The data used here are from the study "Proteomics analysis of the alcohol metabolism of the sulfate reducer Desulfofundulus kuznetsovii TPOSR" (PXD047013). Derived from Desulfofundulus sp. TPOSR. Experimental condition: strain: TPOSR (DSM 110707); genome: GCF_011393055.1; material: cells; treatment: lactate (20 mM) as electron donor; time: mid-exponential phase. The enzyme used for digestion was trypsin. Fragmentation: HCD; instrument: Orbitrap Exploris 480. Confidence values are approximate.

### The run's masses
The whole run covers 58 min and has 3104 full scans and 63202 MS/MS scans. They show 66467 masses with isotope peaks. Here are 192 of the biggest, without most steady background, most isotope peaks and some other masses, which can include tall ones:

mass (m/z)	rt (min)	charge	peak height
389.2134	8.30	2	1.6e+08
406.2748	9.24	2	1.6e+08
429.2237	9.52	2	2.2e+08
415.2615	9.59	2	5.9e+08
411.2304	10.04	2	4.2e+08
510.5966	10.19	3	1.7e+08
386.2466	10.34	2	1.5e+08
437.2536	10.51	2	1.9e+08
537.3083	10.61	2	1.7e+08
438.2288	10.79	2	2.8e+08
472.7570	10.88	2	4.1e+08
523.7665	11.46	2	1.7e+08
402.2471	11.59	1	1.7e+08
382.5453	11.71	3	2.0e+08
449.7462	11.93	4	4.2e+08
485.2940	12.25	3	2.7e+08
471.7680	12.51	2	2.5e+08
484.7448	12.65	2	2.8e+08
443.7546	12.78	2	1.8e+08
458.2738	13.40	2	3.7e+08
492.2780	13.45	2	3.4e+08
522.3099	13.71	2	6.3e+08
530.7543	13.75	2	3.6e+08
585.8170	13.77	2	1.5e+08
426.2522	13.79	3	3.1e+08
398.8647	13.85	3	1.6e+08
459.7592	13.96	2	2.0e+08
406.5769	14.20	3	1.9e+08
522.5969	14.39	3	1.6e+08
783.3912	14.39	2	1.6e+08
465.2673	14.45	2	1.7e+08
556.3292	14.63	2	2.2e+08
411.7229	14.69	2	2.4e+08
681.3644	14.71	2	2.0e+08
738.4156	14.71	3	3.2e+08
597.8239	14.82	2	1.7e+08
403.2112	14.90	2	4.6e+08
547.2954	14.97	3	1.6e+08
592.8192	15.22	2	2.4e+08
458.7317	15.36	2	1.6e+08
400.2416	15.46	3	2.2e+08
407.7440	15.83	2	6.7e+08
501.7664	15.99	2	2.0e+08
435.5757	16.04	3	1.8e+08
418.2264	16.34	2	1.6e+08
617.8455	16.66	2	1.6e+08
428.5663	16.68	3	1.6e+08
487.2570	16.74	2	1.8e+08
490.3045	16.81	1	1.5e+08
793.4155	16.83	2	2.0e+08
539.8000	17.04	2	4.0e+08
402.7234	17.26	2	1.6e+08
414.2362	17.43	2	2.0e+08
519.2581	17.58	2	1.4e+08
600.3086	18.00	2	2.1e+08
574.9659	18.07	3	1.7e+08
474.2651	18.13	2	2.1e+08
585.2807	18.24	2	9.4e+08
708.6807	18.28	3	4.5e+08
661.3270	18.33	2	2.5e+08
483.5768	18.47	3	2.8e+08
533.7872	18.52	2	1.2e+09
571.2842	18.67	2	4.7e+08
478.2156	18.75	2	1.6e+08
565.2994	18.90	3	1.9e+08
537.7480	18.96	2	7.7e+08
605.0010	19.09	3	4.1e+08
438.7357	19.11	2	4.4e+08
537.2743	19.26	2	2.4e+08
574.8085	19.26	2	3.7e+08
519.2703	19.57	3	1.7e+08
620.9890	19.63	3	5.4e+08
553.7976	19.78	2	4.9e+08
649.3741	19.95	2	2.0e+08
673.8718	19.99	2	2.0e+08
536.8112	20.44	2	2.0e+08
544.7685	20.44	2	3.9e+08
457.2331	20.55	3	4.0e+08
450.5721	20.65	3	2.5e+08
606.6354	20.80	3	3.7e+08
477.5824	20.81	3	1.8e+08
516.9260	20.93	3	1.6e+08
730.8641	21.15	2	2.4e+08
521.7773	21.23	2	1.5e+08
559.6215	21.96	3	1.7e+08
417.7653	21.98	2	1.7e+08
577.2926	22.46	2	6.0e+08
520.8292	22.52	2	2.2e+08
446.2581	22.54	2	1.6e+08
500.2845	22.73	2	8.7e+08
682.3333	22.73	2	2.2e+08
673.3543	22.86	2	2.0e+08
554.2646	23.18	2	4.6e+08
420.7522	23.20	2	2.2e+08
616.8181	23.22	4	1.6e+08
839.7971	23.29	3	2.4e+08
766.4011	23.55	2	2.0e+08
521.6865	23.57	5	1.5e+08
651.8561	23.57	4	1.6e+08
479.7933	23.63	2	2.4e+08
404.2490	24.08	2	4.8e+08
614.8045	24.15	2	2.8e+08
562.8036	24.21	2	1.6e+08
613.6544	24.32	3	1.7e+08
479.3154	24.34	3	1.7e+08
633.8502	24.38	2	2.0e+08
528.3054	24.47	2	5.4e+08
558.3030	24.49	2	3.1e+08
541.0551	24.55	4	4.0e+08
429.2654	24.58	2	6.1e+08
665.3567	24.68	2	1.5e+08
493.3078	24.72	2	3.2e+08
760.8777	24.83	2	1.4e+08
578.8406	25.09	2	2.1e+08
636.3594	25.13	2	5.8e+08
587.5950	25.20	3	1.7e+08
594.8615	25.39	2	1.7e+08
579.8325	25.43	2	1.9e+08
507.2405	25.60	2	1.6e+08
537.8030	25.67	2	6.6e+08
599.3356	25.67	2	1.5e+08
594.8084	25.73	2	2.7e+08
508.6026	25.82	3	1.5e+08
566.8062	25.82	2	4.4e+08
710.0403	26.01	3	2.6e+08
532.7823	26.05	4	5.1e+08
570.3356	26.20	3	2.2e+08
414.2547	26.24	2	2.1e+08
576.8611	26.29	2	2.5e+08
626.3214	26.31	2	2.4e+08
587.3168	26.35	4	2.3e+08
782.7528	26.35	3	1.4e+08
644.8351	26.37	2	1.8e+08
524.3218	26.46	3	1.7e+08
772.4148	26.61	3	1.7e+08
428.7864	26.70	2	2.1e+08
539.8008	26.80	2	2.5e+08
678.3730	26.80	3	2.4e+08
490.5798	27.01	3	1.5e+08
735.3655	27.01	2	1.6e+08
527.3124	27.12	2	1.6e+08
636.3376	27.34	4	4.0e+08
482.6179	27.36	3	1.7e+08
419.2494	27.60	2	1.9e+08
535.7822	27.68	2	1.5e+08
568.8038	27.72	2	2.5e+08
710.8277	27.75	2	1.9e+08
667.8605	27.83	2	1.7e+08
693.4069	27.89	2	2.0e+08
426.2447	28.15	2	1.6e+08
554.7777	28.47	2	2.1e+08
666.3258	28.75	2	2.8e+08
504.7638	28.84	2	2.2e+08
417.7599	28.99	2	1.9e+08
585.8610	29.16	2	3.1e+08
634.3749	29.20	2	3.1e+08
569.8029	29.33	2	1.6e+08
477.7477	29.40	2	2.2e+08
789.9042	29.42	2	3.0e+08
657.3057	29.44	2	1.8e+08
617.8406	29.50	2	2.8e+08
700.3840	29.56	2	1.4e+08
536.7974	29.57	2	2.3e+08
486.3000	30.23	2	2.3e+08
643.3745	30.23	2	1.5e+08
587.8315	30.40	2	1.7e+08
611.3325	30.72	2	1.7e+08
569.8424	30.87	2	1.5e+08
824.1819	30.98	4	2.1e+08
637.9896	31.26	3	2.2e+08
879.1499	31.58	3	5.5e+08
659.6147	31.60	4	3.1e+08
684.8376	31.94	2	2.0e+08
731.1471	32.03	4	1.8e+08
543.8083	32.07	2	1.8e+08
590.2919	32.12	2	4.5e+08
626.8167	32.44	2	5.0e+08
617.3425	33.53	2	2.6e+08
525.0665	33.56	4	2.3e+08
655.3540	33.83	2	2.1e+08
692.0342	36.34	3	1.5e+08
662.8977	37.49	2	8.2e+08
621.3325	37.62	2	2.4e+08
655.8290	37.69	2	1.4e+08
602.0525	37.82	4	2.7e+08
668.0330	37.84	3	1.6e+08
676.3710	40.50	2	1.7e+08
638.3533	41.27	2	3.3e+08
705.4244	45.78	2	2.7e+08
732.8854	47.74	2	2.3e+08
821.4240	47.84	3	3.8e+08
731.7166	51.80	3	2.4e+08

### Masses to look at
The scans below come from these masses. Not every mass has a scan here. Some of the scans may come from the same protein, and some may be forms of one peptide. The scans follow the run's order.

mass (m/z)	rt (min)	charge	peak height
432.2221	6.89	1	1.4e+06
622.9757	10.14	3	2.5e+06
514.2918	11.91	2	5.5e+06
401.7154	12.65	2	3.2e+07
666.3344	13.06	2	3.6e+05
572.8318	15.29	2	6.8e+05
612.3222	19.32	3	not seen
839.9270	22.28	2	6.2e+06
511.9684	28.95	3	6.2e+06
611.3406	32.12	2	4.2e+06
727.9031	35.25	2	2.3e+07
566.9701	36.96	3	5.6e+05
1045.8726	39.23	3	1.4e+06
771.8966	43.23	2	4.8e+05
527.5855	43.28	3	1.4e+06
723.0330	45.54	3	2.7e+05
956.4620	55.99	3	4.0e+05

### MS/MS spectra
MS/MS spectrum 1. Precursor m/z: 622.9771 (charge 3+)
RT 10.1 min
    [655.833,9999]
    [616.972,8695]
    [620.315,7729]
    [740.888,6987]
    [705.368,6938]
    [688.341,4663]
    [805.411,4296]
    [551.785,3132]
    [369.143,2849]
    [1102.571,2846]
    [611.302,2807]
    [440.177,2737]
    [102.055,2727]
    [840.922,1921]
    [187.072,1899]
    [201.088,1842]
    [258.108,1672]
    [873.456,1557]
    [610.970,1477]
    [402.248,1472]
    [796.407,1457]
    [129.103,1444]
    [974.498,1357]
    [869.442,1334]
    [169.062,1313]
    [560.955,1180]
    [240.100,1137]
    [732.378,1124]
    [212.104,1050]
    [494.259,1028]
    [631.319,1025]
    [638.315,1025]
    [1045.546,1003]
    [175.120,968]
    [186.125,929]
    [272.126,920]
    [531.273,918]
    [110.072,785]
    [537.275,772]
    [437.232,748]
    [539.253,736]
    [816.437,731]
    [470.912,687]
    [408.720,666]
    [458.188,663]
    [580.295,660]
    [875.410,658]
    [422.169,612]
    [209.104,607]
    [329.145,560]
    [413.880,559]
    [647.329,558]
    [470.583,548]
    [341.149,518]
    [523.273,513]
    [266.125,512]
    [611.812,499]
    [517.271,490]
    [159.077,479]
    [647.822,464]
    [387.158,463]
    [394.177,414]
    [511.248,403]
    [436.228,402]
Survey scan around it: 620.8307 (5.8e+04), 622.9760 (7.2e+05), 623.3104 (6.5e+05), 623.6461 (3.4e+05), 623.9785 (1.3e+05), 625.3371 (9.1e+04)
Ranking:
1) EGAEAVAHGATGKGNDQVR | 0.99
From: Argininosuccinate synthase (argG, A0A1M6J1U4, Desulfofundulus thermosubterraneus)
What each peak is:
* 102.055 = a1
* 110.072 = H immonium
* 159.077 = a2
* 169.062 = b2-H2O
* 175.120 = y1
* 186.125 = GK internal
* 187.072 = b2
* 201.088 = AE internal
* 209.104 = AH internal
* 240.100 = b3-H2O
* 258.108 = b3
* 266.125 = AHG internal
* 272.126 = AEA internal
* 329.145 = GAEA internal
* 369.143 = b4-H2O
* 387.158 = b4
* 402.248 = y3
* 408.720 = y7 2+
* 437.232 = y8 2+
* 440.177 = b5-H2O
* 458.188 = b5
* 517.271 = y4
* 523.273 = y10 2+
* 537.275 = y16 3+
* 539.253 = b6-H2O
* 551.785 = y11 2+
* 560.955 = y17 3+
* 611.302 = y12-H2O 2+
* 611.812 = y12-NH3 2+
* 616.972 = precursor-H2O 3+
* 620.315 = y12 2+
* 631.319 = y5
* 647.329 = y13-NH3 2+
* 655.833 = y13 2+
* 688.341 = y6
* 705.368 = y14 2+
* 732.378 = y15-NH3 2+
* 740.888 = y15 2+
* 796.407 = y16-H2O 2+
* 805.411 = y16 2+
* 816.437 = y7
* 840.922 = y17 2+
* 869.442 = y18 2+
* 873.456 = y8
* 875.410 = b10-H2O
* 974.498 = y9
* 1045.546 = y10
* 1102.571 = y11

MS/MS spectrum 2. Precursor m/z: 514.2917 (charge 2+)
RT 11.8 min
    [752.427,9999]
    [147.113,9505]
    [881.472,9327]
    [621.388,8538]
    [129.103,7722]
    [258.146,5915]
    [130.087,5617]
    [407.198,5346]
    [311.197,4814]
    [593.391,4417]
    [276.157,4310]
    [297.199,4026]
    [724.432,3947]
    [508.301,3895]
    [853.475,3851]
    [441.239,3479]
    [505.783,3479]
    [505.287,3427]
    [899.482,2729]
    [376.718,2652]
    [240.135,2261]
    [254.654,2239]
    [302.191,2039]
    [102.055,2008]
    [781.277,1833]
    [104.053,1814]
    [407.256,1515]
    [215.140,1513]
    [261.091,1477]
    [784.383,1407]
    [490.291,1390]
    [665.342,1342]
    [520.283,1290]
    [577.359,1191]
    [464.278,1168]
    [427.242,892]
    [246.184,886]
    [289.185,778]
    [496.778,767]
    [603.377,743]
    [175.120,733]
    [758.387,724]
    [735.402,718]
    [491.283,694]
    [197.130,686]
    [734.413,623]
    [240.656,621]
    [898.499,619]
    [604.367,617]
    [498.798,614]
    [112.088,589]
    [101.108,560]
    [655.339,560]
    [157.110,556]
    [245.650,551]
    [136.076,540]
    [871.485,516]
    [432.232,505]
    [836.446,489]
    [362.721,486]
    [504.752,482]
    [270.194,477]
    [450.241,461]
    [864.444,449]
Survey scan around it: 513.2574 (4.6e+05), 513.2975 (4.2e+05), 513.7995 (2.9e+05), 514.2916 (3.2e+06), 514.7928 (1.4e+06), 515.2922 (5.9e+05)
Ranking:
1) RLHTIMEK | 0.99
From: ATP-dependent protease ATPase subunit HslU (hslU, A0A1M6EY39, Desulfofundulus thermosubterraneus)
What each peak is:
* 101.108 = K immonium
* 102.055 = E immonium
* 104.053 = M immonium
* 112.088 = R-NH3 immonium
* 129.103 = y1-H2O
* 130.087 = y1-NH3
* 147.113 = y1
* 197.130 = TI-H2O internal
* 215.140 = TI internal
* 245.650 = b4-H2O 2+
* 254.654 = b4 2+
* 258.146 = y2-H2O
* 261.091 = ME internal
* 270.194 = b2
* 276.157 = y2
* 302.191 = b5-H2O 2+
* 311.197 = b5 2+
* 376.718 = b6 2+
* 407.198 = y3
* 407.256 = b3
* 432.232 = b7-H2O 2+
* 441.239 = b7 2+
* 490.291 = b4-H2O
* 505.287 = precursor-H2O 2+
* 505.783 = precursor-NH3 2+
* 508.301 = b4
* 520.283 = y4
* 593.391 = a5
* 603.377 = b5-H2O
* 621.388 = b5
* 724.432 = a6
* 734.413 = b6-H2O
* 735.402 = b6-NH3
* 752.427 = b6
* 758.387 = y6
* 853.475 = a7
* 864.444 = b7-NH3
* 881.472 = b7

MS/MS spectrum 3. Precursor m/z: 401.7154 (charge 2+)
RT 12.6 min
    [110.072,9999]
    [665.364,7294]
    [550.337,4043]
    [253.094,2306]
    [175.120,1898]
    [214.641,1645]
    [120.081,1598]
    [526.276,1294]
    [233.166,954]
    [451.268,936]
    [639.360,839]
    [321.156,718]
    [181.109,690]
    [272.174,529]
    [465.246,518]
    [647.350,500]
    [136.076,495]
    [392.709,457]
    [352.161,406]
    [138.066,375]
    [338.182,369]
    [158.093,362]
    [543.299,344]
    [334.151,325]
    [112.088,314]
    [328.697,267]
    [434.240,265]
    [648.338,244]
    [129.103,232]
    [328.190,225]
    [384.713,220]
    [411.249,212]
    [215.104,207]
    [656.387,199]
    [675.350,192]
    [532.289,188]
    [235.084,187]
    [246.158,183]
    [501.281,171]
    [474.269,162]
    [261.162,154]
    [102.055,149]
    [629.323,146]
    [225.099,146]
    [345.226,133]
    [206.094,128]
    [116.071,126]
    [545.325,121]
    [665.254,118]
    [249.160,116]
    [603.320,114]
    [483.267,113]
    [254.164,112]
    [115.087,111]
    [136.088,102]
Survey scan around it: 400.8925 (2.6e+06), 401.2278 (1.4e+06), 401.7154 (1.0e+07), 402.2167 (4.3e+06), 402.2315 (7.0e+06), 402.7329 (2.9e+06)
Ranking: no reliable match

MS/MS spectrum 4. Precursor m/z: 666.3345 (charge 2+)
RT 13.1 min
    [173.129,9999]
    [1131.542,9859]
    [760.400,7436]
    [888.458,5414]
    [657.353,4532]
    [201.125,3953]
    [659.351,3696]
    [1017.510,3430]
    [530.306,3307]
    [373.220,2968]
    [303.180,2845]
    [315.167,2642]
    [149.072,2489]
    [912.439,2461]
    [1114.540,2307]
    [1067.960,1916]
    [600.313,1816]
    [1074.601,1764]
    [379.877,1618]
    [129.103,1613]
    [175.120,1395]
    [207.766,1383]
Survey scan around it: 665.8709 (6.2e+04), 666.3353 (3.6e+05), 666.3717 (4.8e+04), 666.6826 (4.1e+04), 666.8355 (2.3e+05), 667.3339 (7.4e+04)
Ranking:
1) TVNEQTENIGAR | 0.99
From: ATP-dependent protease ATPase subunit HslU (hslU, A0A1M6EY39, Desulfofundulus thermosubterraneus)
What each peak is:
* 173.129 = a2
* 175.120 = y1
* 201.125 = b2
* 303.180 = y3
* 315.167 = b3
* 530.306 = y5
* 659.351 = y6
* 760.400 = y7
* 888.458 = y8
* 1017.510 = y9
* 1131.542 = y10

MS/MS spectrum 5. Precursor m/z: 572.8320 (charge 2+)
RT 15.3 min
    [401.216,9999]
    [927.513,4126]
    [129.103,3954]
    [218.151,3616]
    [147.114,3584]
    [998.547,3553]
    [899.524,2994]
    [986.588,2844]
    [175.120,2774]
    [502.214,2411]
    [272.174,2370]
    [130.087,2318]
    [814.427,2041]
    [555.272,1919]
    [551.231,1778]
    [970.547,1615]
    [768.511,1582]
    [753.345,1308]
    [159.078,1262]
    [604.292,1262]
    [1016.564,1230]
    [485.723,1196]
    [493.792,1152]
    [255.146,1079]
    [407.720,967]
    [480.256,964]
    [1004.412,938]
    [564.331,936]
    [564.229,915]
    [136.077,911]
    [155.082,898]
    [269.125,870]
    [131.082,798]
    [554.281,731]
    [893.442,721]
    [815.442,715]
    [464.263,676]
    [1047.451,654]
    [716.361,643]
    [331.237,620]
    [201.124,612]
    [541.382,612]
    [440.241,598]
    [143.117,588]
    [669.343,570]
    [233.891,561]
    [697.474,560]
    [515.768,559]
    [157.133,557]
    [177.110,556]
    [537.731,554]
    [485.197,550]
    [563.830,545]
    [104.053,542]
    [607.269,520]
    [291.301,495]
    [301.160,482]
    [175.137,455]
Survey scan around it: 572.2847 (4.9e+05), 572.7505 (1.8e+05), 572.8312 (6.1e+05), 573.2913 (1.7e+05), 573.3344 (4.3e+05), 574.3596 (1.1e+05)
Ranking:
1) GTSMARPLIAK | 0.99
From: Argininosuccinate synthase (argG, A0A1M6J1U4, Desulfofundulus thermosubterraneus)
What each peak is:
* 104.053 = M immonium
* 129.103 = y1-H2O
* 130.087 = y1-NH3
* 131.082 = a2
* 147.114 = y1
* 159.078 = b2
* 201.124 = y2-NH3
* 218.151 = y2
* 331.237 = y3
* 407.720 = b8 2+
* 464.263 = b9 2+
* 493.792 = y9 2+
* 541.382 = y5
* 563.830 = precursor-H2O 2+
* 604.292 = b6
* 697.474 = y6
* 768.511 = y7
* 814.427 = b8
* 899.524 = a9
* 927.513 = b9
* 986.588 = y9
* 998.547 = b10

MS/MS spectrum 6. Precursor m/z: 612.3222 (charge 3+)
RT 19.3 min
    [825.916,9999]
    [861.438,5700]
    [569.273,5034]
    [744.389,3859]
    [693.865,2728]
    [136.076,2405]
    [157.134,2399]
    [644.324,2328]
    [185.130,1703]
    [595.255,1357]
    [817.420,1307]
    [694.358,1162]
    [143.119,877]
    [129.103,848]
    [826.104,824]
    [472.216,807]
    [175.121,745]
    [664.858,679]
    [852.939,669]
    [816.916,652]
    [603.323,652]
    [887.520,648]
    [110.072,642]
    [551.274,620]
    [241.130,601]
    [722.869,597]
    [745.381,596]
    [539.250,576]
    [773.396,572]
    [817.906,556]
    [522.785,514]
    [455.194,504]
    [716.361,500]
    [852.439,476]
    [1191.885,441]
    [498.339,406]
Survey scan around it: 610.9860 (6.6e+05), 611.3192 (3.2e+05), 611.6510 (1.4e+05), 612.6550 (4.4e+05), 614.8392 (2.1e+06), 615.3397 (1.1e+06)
Ranking:
1) IAYTVNEQTENIGARR | 0.90
From: ATP-dependent protease ATPase subunit HslU (hslU, A0A1M6EY39, Desulfofundulus thermosubterraneus)
What each peak is:
* 136.076 = Y immonium
* 157.134 = a2
* 175.121 = y1
* 185.130 = b2
* 522.785 = y9 2+
* 644.324 = y11 2+
* 693.865 = y12 2+
* 744.389 = y13 2+
* 773.396 = b7-H2O
* 816.916 = y14-H2O 2+
* 825.916 = y14 2+
* 852.439 = y15-H2O 2+
* 852.939 = y15-H2O 2+ isotope
* 861.438 = y15 2+

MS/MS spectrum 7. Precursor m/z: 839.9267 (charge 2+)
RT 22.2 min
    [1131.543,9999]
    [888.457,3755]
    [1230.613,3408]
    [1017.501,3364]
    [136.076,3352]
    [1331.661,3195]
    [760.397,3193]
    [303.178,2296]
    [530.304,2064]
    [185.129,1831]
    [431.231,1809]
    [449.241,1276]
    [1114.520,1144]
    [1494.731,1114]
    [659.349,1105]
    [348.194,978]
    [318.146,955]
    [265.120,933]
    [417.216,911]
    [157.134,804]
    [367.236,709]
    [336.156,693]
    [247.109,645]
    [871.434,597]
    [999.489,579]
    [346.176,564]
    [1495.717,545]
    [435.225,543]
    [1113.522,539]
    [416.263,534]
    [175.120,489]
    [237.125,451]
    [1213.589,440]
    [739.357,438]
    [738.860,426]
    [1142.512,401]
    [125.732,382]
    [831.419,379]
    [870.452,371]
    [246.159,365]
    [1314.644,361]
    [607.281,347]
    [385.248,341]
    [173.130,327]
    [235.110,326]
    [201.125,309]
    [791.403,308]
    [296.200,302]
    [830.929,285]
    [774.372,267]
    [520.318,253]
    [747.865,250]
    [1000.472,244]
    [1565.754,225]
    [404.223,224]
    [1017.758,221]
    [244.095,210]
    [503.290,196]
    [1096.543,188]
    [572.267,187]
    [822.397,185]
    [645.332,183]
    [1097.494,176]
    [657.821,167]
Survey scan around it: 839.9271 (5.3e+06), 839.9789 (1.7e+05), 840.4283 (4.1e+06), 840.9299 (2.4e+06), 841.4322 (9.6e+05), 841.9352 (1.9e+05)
Compared with scan 6, the neutral mass is about 156.11 Da lighter. The peaks in common include that scan's b2 and y1. Shifted by that mass, divided by the ion's charge: that scan's y14 2+ to 747.865 (y13 2+ here).
Ranking:
1) IAYTVNEQTENIGAR | 0.99
From: ATP-dependent protease ATPase subunit HslU (hslU, A0A1M6EY39, Desulfofundulus thermosubterraneus)
What each peak is:
* 136.076 = Y immonium
* 157.134 = a2
* 173.130 = TV-CO internal
* 175.120 = y1
* 185.129 = b2
* 201.125 = TV internal
* 235.110 = AY internal
* 237.125 = YT-CO internal
* 244.095 = NE internal
* 246.159 = y2
* 247.109 = YT-H2O internal
* 265.120 = YT internal
* 303.178 = y3
* 318.146 = AYT-H2O internal
* 336.156 = AYT internal
* 348.194 = b3
* 416.263 = y4
* 431.231 = b4-H2O
* 435.225 = AYTV internal
* 449.241 = b4
* 530.304 = y5
* 645.332 = b6-NH3
* 657.821 = y12-NH3 2+
* 659.349 = y6
* 738.860 = y13-H2O 2+
* 739.357 = y13-NH3 2+
* 747.865 = y13 2+
* 760.397 = y7
* 774.372 = b7-NH3
* 791.403 = b7
* 830.929 = precursor-H2O 2+
* 831.419 = precursor-NH3 2+
* 870.452 = y8-H2O
* 871.434 = y8-NH3
* 888.457 = y8
* 999.489 = y9-H2O
* 1000.472 = y9-NH3
* 1017.501 = y9
* 1114.520 = y10-NH3
* 1131.543 = y10
* 1213.589 = y11-NH3
* 1230.613 = y11
* 1314.644 = y12-NH3
* 1331.661 = y12
* 1494.731 = y13
* 1565.754 = y14

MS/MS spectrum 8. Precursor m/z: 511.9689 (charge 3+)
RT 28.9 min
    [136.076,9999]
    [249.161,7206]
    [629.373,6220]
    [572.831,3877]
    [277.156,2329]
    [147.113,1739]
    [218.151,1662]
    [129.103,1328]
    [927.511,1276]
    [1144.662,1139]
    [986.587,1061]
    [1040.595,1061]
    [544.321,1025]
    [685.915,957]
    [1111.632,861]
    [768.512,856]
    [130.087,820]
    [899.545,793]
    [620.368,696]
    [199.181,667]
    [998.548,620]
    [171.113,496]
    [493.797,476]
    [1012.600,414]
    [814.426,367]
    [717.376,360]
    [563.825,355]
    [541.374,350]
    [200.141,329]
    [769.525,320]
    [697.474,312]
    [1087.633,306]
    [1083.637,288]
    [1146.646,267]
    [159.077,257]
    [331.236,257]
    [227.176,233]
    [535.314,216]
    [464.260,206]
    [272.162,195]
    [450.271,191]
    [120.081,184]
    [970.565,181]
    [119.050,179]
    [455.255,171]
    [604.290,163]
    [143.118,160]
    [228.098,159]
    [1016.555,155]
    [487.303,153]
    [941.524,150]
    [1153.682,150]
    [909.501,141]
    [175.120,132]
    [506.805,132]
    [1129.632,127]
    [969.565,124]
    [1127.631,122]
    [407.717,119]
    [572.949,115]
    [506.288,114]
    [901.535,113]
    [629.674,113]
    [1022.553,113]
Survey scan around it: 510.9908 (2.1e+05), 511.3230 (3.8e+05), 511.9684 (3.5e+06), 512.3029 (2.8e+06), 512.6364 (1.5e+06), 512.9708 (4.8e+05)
Relative to scan 5, the neutral mass is about 389.24 Da heavier. Recurring here: scan 5's y1, y2, y3, y5, y6, y7, y9 and y9 2+.
Ranking:
1) YLLGTSMARPLIAK | 0.99
From: Argininosuccinate synthase (argG, A0A1M6J1U4, Desulfofundulus thermosubterraneus)
What each peak is:
* 129.103 = y1-H2O
* 130.087 = y1-NH3
* 136.076 = Y immonium
* 143.118 = LG-CO internal
* 147.113 = y1
* 159.077 = GT internal
* 171.113 = LG internal
* 199.181 = LL-CO internal
* 200.141 = y2-H2O
* 218.151 = y2
* 227.176 = LL internal
* 249.161 = a2
* 272.162 = LGT internal
* 277.156 = b2
* 331.236 = y3
* 493.797 = y9 2+
* 506.288 = precursor-NH3 3+
* 535.314 = y10-H2O 2+
* 541.374 = y5
* 544.321 = y10 2+
* 563.825 = y11-H2O 2+
* 572.831 = y11 2+
* 620.368 = y12-H2O 2+
* 629.373 = y12 2+
* 685.915 = y13 2+
* 697.474 = y6
* 768.512 = y7
* 899.545 = y8
* 969.565 = y9-NH3
* 986.587 = y9
* 1087.633 = y10
* 1127.631 = y11-NH3
* 1144.662 = y11

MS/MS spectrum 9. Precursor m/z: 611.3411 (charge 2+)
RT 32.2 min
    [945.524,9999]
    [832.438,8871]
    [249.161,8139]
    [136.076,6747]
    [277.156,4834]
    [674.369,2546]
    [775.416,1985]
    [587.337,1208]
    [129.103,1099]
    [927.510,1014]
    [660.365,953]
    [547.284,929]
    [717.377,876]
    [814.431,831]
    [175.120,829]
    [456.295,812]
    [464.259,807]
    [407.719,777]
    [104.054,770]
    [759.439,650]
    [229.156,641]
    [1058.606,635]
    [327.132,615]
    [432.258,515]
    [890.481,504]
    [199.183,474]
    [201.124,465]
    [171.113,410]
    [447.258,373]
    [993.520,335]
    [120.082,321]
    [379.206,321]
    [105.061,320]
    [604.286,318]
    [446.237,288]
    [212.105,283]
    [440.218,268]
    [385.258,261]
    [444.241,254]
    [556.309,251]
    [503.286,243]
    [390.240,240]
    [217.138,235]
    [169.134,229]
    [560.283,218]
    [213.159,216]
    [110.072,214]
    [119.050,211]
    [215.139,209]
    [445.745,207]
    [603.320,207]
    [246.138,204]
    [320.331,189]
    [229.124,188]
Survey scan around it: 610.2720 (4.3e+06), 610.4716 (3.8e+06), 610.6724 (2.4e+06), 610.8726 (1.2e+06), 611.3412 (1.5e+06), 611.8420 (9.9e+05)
Relative to scan 8, the neutral mass is about 312.22 Da lighter. The peaks in common include scan 8's b2. Shifted by that mass: that scan's y5 to 229.156 (y2 here), y6 to 385.258 (y3 here), y7 to 456.295 (y4 here), y8 to 587.337 (y5 here), y9 to 674.369 (y6 here).
Ranking:
1) YLLGTSMARPL | 0.99
From: Argininosuccinate synthase (argG, A0A1M6J1U4, Desulfofundulus thermosubterraneus)
What each peak is:
* 104.054 = M immonium
* 136.076 = Y immonium
* 171.113 = LG internal
* 229.156 = y2
* 249.161 = a2
* 277.156 = b2
* 379.206 = y7-H2O 2+
* 385.258 = y3
* 390.240 = b3
* 407.719 = y8-H2O 2+
* 447.258 = b4
* 456.295 = y4
* 464.259 = y9-H2O 2+
* 587.337 = y5
* 674.369 = y6
* 775.416 = y7
* 814.431 = y8-H2O
* 832.438 = y8
* 927.510 = y9-H2O
* 945.524 = y9
* 993.520 = b9
* 1058.606 = y10

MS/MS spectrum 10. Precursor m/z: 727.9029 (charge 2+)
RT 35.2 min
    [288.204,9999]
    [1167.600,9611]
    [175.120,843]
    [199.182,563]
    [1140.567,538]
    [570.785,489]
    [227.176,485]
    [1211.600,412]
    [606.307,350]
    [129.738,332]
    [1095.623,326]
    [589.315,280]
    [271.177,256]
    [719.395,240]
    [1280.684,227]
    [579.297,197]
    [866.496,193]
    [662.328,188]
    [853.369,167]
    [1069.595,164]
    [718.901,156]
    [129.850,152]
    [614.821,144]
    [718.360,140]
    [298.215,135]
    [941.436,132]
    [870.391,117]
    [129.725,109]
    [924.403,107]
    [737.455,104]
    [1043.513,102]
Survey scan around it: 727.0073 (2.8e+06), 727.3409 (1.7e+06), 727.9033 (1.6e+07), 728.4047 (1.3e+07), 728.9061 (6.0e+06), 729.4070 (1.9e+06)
Ranking:
1) IIAPWREWDIR | 0.99
From: Argininosuccinate synthase (argG, A0A1M6J1U4, Desulfofundulus thermosubterraneus) (or a close relative)
What each peak is:
* 175.120 = y1
* 199.182 = a2
* 227.176 = b2
* 271.177 = y2-NH3
* 288.204 = y2
* 298.215 = b3
* 570.785 = y8-NH3 2+
* 579.297 = y8 2+
* 589.315 = y4
* 606.307 = y9-NH3 2+
* 614.821 = y9 2+
* 718.360 = y5
* 718.901 = precursor-H2O 2+
* 719.395 = precursor-NH3 2+
* 737.455 = b6
* 866.496 = b7
* 870.391 = PWREWD internal
* 1043.513 = y7-NH3
* 1140.567 = y8-NH3
* 1167.600 = b9
* 1211.600 = y9-NH3
* 1280.684 = b10

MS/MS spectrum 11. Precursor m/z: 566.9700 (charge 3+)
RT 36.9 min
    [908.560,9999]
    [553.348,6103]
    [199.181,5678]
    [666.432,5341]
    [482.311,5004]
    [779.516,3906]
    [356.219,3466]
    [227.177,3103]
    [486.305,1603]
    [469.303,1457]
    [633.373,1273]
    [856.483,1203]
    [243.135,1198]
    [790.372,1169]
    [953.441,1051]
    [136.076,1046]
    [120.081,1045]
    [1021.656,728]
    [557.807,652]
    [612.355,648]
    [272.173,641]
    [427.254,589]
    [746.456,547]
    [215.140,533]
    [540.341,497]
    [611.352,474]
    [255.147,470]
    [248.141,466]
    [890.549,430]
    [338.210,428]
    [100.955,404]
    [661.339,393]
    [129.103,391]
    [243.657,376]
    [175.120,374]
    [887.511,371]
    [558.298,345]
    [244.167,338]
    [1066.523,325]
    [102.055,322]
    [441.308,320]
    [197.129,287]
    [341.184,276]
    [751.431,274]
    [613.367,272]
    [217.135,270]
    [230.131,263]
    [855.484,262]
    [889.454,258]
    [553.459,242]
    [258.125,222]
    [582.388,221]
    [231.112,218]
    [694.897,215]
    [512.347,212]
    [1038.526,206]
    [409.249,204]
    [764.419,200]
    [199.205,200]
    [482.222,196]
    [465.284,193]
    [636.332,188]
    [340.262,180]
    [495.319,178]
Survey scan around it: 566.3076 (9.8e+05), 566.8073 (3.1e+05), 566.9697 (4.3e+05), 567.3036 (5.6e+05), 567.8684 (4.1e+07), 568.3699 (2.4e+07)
Ranking:
1) REFVEEYIFPTLR | 0.90
From: Argininosuccinate synthase (argG, A0A1M6J1U4, Desulfofundulus thermosubterraneus)
What each peak is:
* 102.055 = E immonium
* 120.081 = F immonium
* 136.076 = Y immonium
* 175.120 = y1
* 243.657 = y4 2+
* 486.305 = y4
* 633.373 = y5
* 661.339 = b5
* 746.456 = y6
* 790.372 = b6
* 953.441 = b7
* 1038.526 = a8
* 1066.523 = b8

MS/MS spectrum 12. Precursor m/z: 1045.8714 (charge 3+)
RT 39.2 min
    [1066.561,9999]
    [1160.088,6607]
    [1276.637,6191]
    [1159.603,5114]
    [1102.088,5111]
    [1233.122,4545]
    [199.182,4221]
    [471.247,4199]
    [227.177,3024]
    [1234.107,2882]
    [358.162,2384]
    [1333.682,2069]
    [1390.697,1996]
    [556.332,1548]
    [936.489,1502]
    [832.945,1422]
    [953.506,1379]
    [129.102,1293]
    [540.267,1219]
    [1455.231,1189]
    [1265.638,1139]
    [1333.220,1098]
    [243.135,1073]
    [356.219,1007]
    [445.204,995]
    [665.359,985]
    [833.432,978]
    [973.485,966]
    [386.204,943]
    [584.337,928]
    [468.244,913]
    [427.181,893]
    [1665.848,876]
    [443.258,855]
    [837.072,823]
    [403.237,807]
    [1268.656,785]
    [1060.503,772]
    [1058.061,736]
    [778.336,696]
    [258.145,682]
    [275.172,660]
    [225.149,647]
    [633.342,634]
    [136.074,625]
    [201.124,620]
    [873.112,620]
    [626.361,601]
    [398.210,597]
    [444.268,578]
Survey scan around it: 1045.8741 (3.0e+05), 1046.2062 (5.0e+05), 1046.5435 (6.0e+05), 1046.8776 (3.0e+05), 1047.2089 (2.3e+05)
Ranking:
1) LLEDLSFDAPELQGQTITIDRDYVQQK | 0.99
From: ATP-dependent protease ATPase subunit HslU (hslU, A0A1M6EY39, Desulfofundulus thermosubterraneus)
What each peak is:
* 129.102 = y1-H2O
* 136.074 = Y immonium
* 199.182 = a2
* 201.124 = LS internal
* 227.177 = b2
* 243.135 = y4-NH3 2+
* 258.145 = y2-NH3
* 275.172 = y2
* 356.219 = b3
* 358.162 = LED internal
* 386.204 = y3-NH3
* 403.237 = y3
* 468.244 = PELQ internal
* 471.247 = b4
* 556.332 = a5
* 584.337 = b5
* 665.359 = y5
* 832.945 = y14 2+
* 936.489 = y7
* 953.506 = y16 2+
* 1058.061 = y18-NH3 2+
* 1066.561 = y18 2+
* 1102.088 = y19 2+
* 1159.603 = y20 2+
* 1233.122 = y21 2+
* 1265.638 = y10
* 1276.637 = y22 2+
* 1390.697 = y24 2+
* 1455.231 = y25 2+

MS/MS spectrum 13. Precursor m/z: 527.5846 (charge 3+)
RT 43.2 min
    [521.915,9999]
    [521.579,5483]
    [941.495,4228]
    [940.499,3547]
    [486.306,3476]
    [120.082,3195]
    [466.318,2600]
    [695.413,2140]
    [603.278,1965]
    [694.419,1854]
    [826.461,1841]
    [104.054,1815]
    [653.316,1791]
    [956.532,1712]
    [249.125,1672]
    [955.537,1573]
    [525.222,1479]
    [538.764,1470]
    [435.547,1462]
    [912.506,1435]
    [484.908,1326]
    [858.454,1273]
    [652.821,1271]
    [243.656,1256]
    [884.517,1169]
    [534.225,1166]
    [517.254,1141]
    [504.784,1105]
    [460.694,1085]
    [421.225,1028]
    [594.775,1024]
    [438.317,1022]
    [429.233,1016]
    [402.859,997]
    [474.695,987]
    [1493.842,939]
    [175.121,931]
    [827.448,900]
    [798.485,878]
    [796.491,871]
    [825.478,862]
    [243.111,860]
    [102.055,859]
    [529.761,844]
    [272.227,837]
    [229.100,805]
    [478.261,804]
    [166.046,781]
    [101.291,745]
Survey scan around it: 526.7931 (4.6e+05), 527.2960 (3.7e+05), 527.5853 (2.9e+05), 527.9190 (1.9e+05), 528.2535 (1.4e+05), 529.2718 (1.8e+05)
Ranking:
1) EFVEEYIFPTLR + a calcium ion in place of two protons (+37.947 Da) (site open) | 0.35
2) none of these | 0.65
From: Argininosuccinate synthase (argG, A0A1M6J1U4, Desulfofundulus thermosubterraneus), if the peptide is right
What each peak is:
* 102.055 = a1
* 120.082 = F immonium
* 175.121 = y1
* 243.656 = y4 2+
* 249.125 = a2
* 435.547 = y10 3+
* 486.306 = y4
* 521.579 = precursor-H2O 3+
* 521.915 = precursor-NH3 3+
* 529.761 = y8-H2O 2+
* 538.764 = y8 2+
* 594.775 = y9-NH3 2+
* 603.278 = y9 2+
* 652.821 = y10 2+

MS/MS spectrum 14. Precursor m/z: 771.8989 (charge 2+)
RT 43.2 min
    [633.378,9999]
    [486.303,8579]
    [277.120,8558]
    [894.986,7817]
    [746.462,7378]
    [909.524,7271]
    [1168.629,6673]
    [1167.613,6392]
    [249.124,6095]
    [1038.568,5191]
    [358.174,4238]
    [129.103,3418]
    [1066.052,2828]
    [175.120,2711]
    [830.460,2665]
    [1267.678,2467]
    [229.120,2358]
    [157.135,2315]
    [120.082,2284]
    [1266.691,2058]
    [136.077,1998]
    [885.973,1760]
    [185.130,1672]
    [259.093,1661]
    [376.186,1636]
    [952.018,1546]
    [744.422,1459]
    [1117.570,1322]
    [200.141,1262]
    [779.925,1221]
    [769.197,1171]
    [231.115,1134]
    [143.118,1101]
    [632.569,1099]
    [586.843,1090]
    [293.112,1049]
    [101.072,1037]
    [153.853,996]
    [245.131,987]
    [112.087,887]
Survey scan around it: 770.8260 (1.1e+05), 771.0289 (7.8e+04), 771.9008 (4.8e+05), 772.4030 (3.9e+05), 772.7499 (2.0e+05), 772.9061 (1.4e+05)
Relative to scan 11, the neutral mass is about 156.10 Da lighter. Recurring here: scan 11's y1, y4, y5 and y6.
Ranking:
1) EFVEEYIFPTLR | 0.99
From: Argininosuccinate synthase (argG, A0A1M6J1U4, Desulfofundulus thermosubterraneus)
What each peak is:
* 112.087 = R-NH3 immonium
* 120.082 = F immonium
* 136.077 = Y immonium
* 175.120 = y1
* 229.120 = VE internal
* 245.131 = FP internal
* 249.124 = a2
* 259.093 = EE internal
* 277.120 = b2
* 293.112 = EY internal
* 358.174 = b3-H2O
* 376.186 = b3
* 486.303 = y4
* 633.378 = y5
* 746.462 = y6
* 909.524 = y7
* 1038.568 = y8
* 1167.613 = y9
* 1266.691 = y10

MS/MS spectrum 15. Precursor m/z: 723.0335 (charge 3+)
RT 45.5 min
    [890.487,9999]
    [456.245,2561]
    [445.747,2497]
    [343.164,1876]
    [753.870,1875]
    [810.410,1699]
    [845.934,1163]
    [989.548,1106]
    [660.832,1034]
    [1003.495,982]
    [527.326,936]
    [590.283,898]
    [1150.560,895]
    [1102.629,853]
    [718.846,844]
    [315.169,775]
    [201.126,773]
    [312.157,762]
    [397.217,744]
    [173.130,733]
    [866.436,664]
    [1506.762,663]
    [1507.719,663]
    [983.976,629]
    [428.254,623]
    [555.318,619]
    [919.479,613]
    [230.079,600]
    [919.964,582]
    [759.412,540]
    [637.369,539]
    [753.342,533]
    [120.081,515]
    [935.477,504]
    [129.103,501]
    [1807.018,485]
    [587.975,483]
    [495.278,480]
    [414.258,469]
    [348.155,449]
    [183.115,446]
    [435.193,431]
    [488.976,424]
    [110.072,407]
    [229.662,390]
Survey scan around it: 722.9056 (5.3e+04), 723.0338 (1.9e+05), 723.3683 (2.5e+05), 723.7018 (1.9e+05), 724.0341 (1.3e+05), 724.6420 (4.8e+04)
Ranking:
1) LSEFAIADGIFHLYGQEEK | 0.99
From: non-specific serine/threonine protein kinase (SAMN02745219_01301, A0A1M6EVT3, Desulfofundulus thermosubterraneus)
What each peak is:
* 110.072 = H immonium
* 120.081 = F immonium
* 129.103 = y1-H2O
* 173.130 = a2
* 183.115 = b2-H2O
* 201.126 = b2
* 312.157 = b3-H2O
* 348.155 = EFA internal
* 435.193 = SEFA internal
* 590.283 = y5
* 660.832 = y11 2+
* 753.342 = y6
* 753.870 = y13 2+
* 810.410 = y14 2+
* 845.934 = y15 2+
* 866.436 = y7
* 919.479 = y16 2+
* 983.976 = y17 2+
* 1003.495 = y8
* 1150.560 = y9
* 1506.762 = y13

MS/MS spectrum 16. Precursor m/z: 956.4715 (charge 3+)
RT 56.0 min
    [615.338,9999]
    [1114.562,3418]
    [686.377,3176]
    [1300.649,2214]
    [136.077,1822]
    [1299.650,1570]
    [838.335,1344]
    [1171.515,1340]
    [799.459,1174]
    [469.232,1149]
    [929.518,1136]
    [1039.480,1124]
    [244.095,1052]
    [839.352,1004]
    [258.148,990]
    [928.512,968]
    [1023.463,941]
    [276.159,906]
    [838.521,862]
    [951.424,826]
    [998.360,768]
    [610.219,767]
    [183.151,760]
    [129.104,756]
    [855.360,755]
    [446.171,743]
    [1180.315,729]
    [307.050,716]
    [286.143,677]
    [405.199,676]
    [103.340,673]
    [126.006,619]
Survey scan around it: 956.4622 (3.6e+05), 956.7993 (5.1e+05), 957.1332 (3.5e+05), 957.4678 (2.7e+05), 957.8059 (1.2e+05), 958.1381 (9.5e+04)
Ranking:
1) ENYGYEVIAMVADLGQGEELAPLEEK | 0.90
From: Argininosuccinate synthase (argG, A0A1M6J1U4, Desulfofundulus thermosubterraneus)
What each peak is:
* 129.104 = y1-H2O
* 136.077 = Y immonium
* 244.095 = b2
* 258.148 = y2-H2O
* 276.159 = y2
* 286.143 = VAD internal
* 405.199 = y3
* 446.171 = b4-H2O
* 469.232 = PLEE internal
* 610.219 = b5-NH3
* 615.338 = y5
* 686.377 = y6
* 799.459 = y7
* 838.335 = b7-NH3
* 855.360 = b7
* 928.512 = y8
* 929.518 = y8 isotope
* 951.424 = b8-NH3
* 1039.480 = b9
* 1114.562 = y10
* 1299.650 = y12
* 1300.649 = y12 isotope

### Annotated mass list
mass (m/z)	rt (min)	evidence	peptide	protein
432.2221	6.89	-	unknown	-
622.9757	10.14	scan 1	EGAEAVAHGATGKGNDQVR	argG
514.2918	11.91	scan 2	RLHTIMEK	hslU
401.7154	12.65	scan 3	unknown	-
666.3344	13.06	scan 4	TVNEQTENIGAR	hslU
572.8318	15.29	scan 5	GTSMARPLIAK	argG
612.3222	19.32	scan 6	IAYTVNEQTENIGARR	hslU
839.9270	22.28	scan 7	IAYTVNEQTENIGAR	hslU
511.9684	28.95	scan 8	YLLGTSMARPLIAK	argG
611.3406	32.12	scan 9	YLLGTSMARPL	argG
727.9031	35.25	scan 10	IIAPWREWDIR	argG (or a close relative)
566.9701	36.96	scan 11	REFVEEYIFPTLR	argG
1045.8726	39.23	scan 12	LLEDLSFDAPELQGQTITIDRDYVQQK	hslU
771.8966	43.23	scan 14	EFVEEYIFPTLR	argG
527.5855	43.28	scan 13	EFVEEYIFPTLR with a calcium ion in place of two protons (+37.947 Da); the site is not settled (only a guess)	argG, if the peptide is right
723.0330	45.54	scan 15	LSEFAIADGIFHLYGQEEK	non-specific serine/threonine protein kinase (A0A1M6EVT3)
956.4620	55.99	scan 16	ENYGYEVIAMVADLGQGEELAPLEEK	argG

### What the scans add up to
- Scans 1, 5, 8, 9, 10, 11, 14 and 16: 8 peptides of Argininosuccinate synthase (argG, A0A1M6J1U4, Desulfofundulus thermosubterraneus). These scans cover residues 23-48, 64-76, 85-98, 107-125 and 139-149 of its 403 residues. 1 of the peptides could also come from a close relative. Scan 13 may belong here too.
- Scans 2, 4, 6, 7 and 12: 5 peptides of ATP-dependent protease ATPase subunit HslU (hslU, A0A1M6EY39, Desulfofundulus thermosubterraneus). These scans cover residues 405-454 of its 469 residues.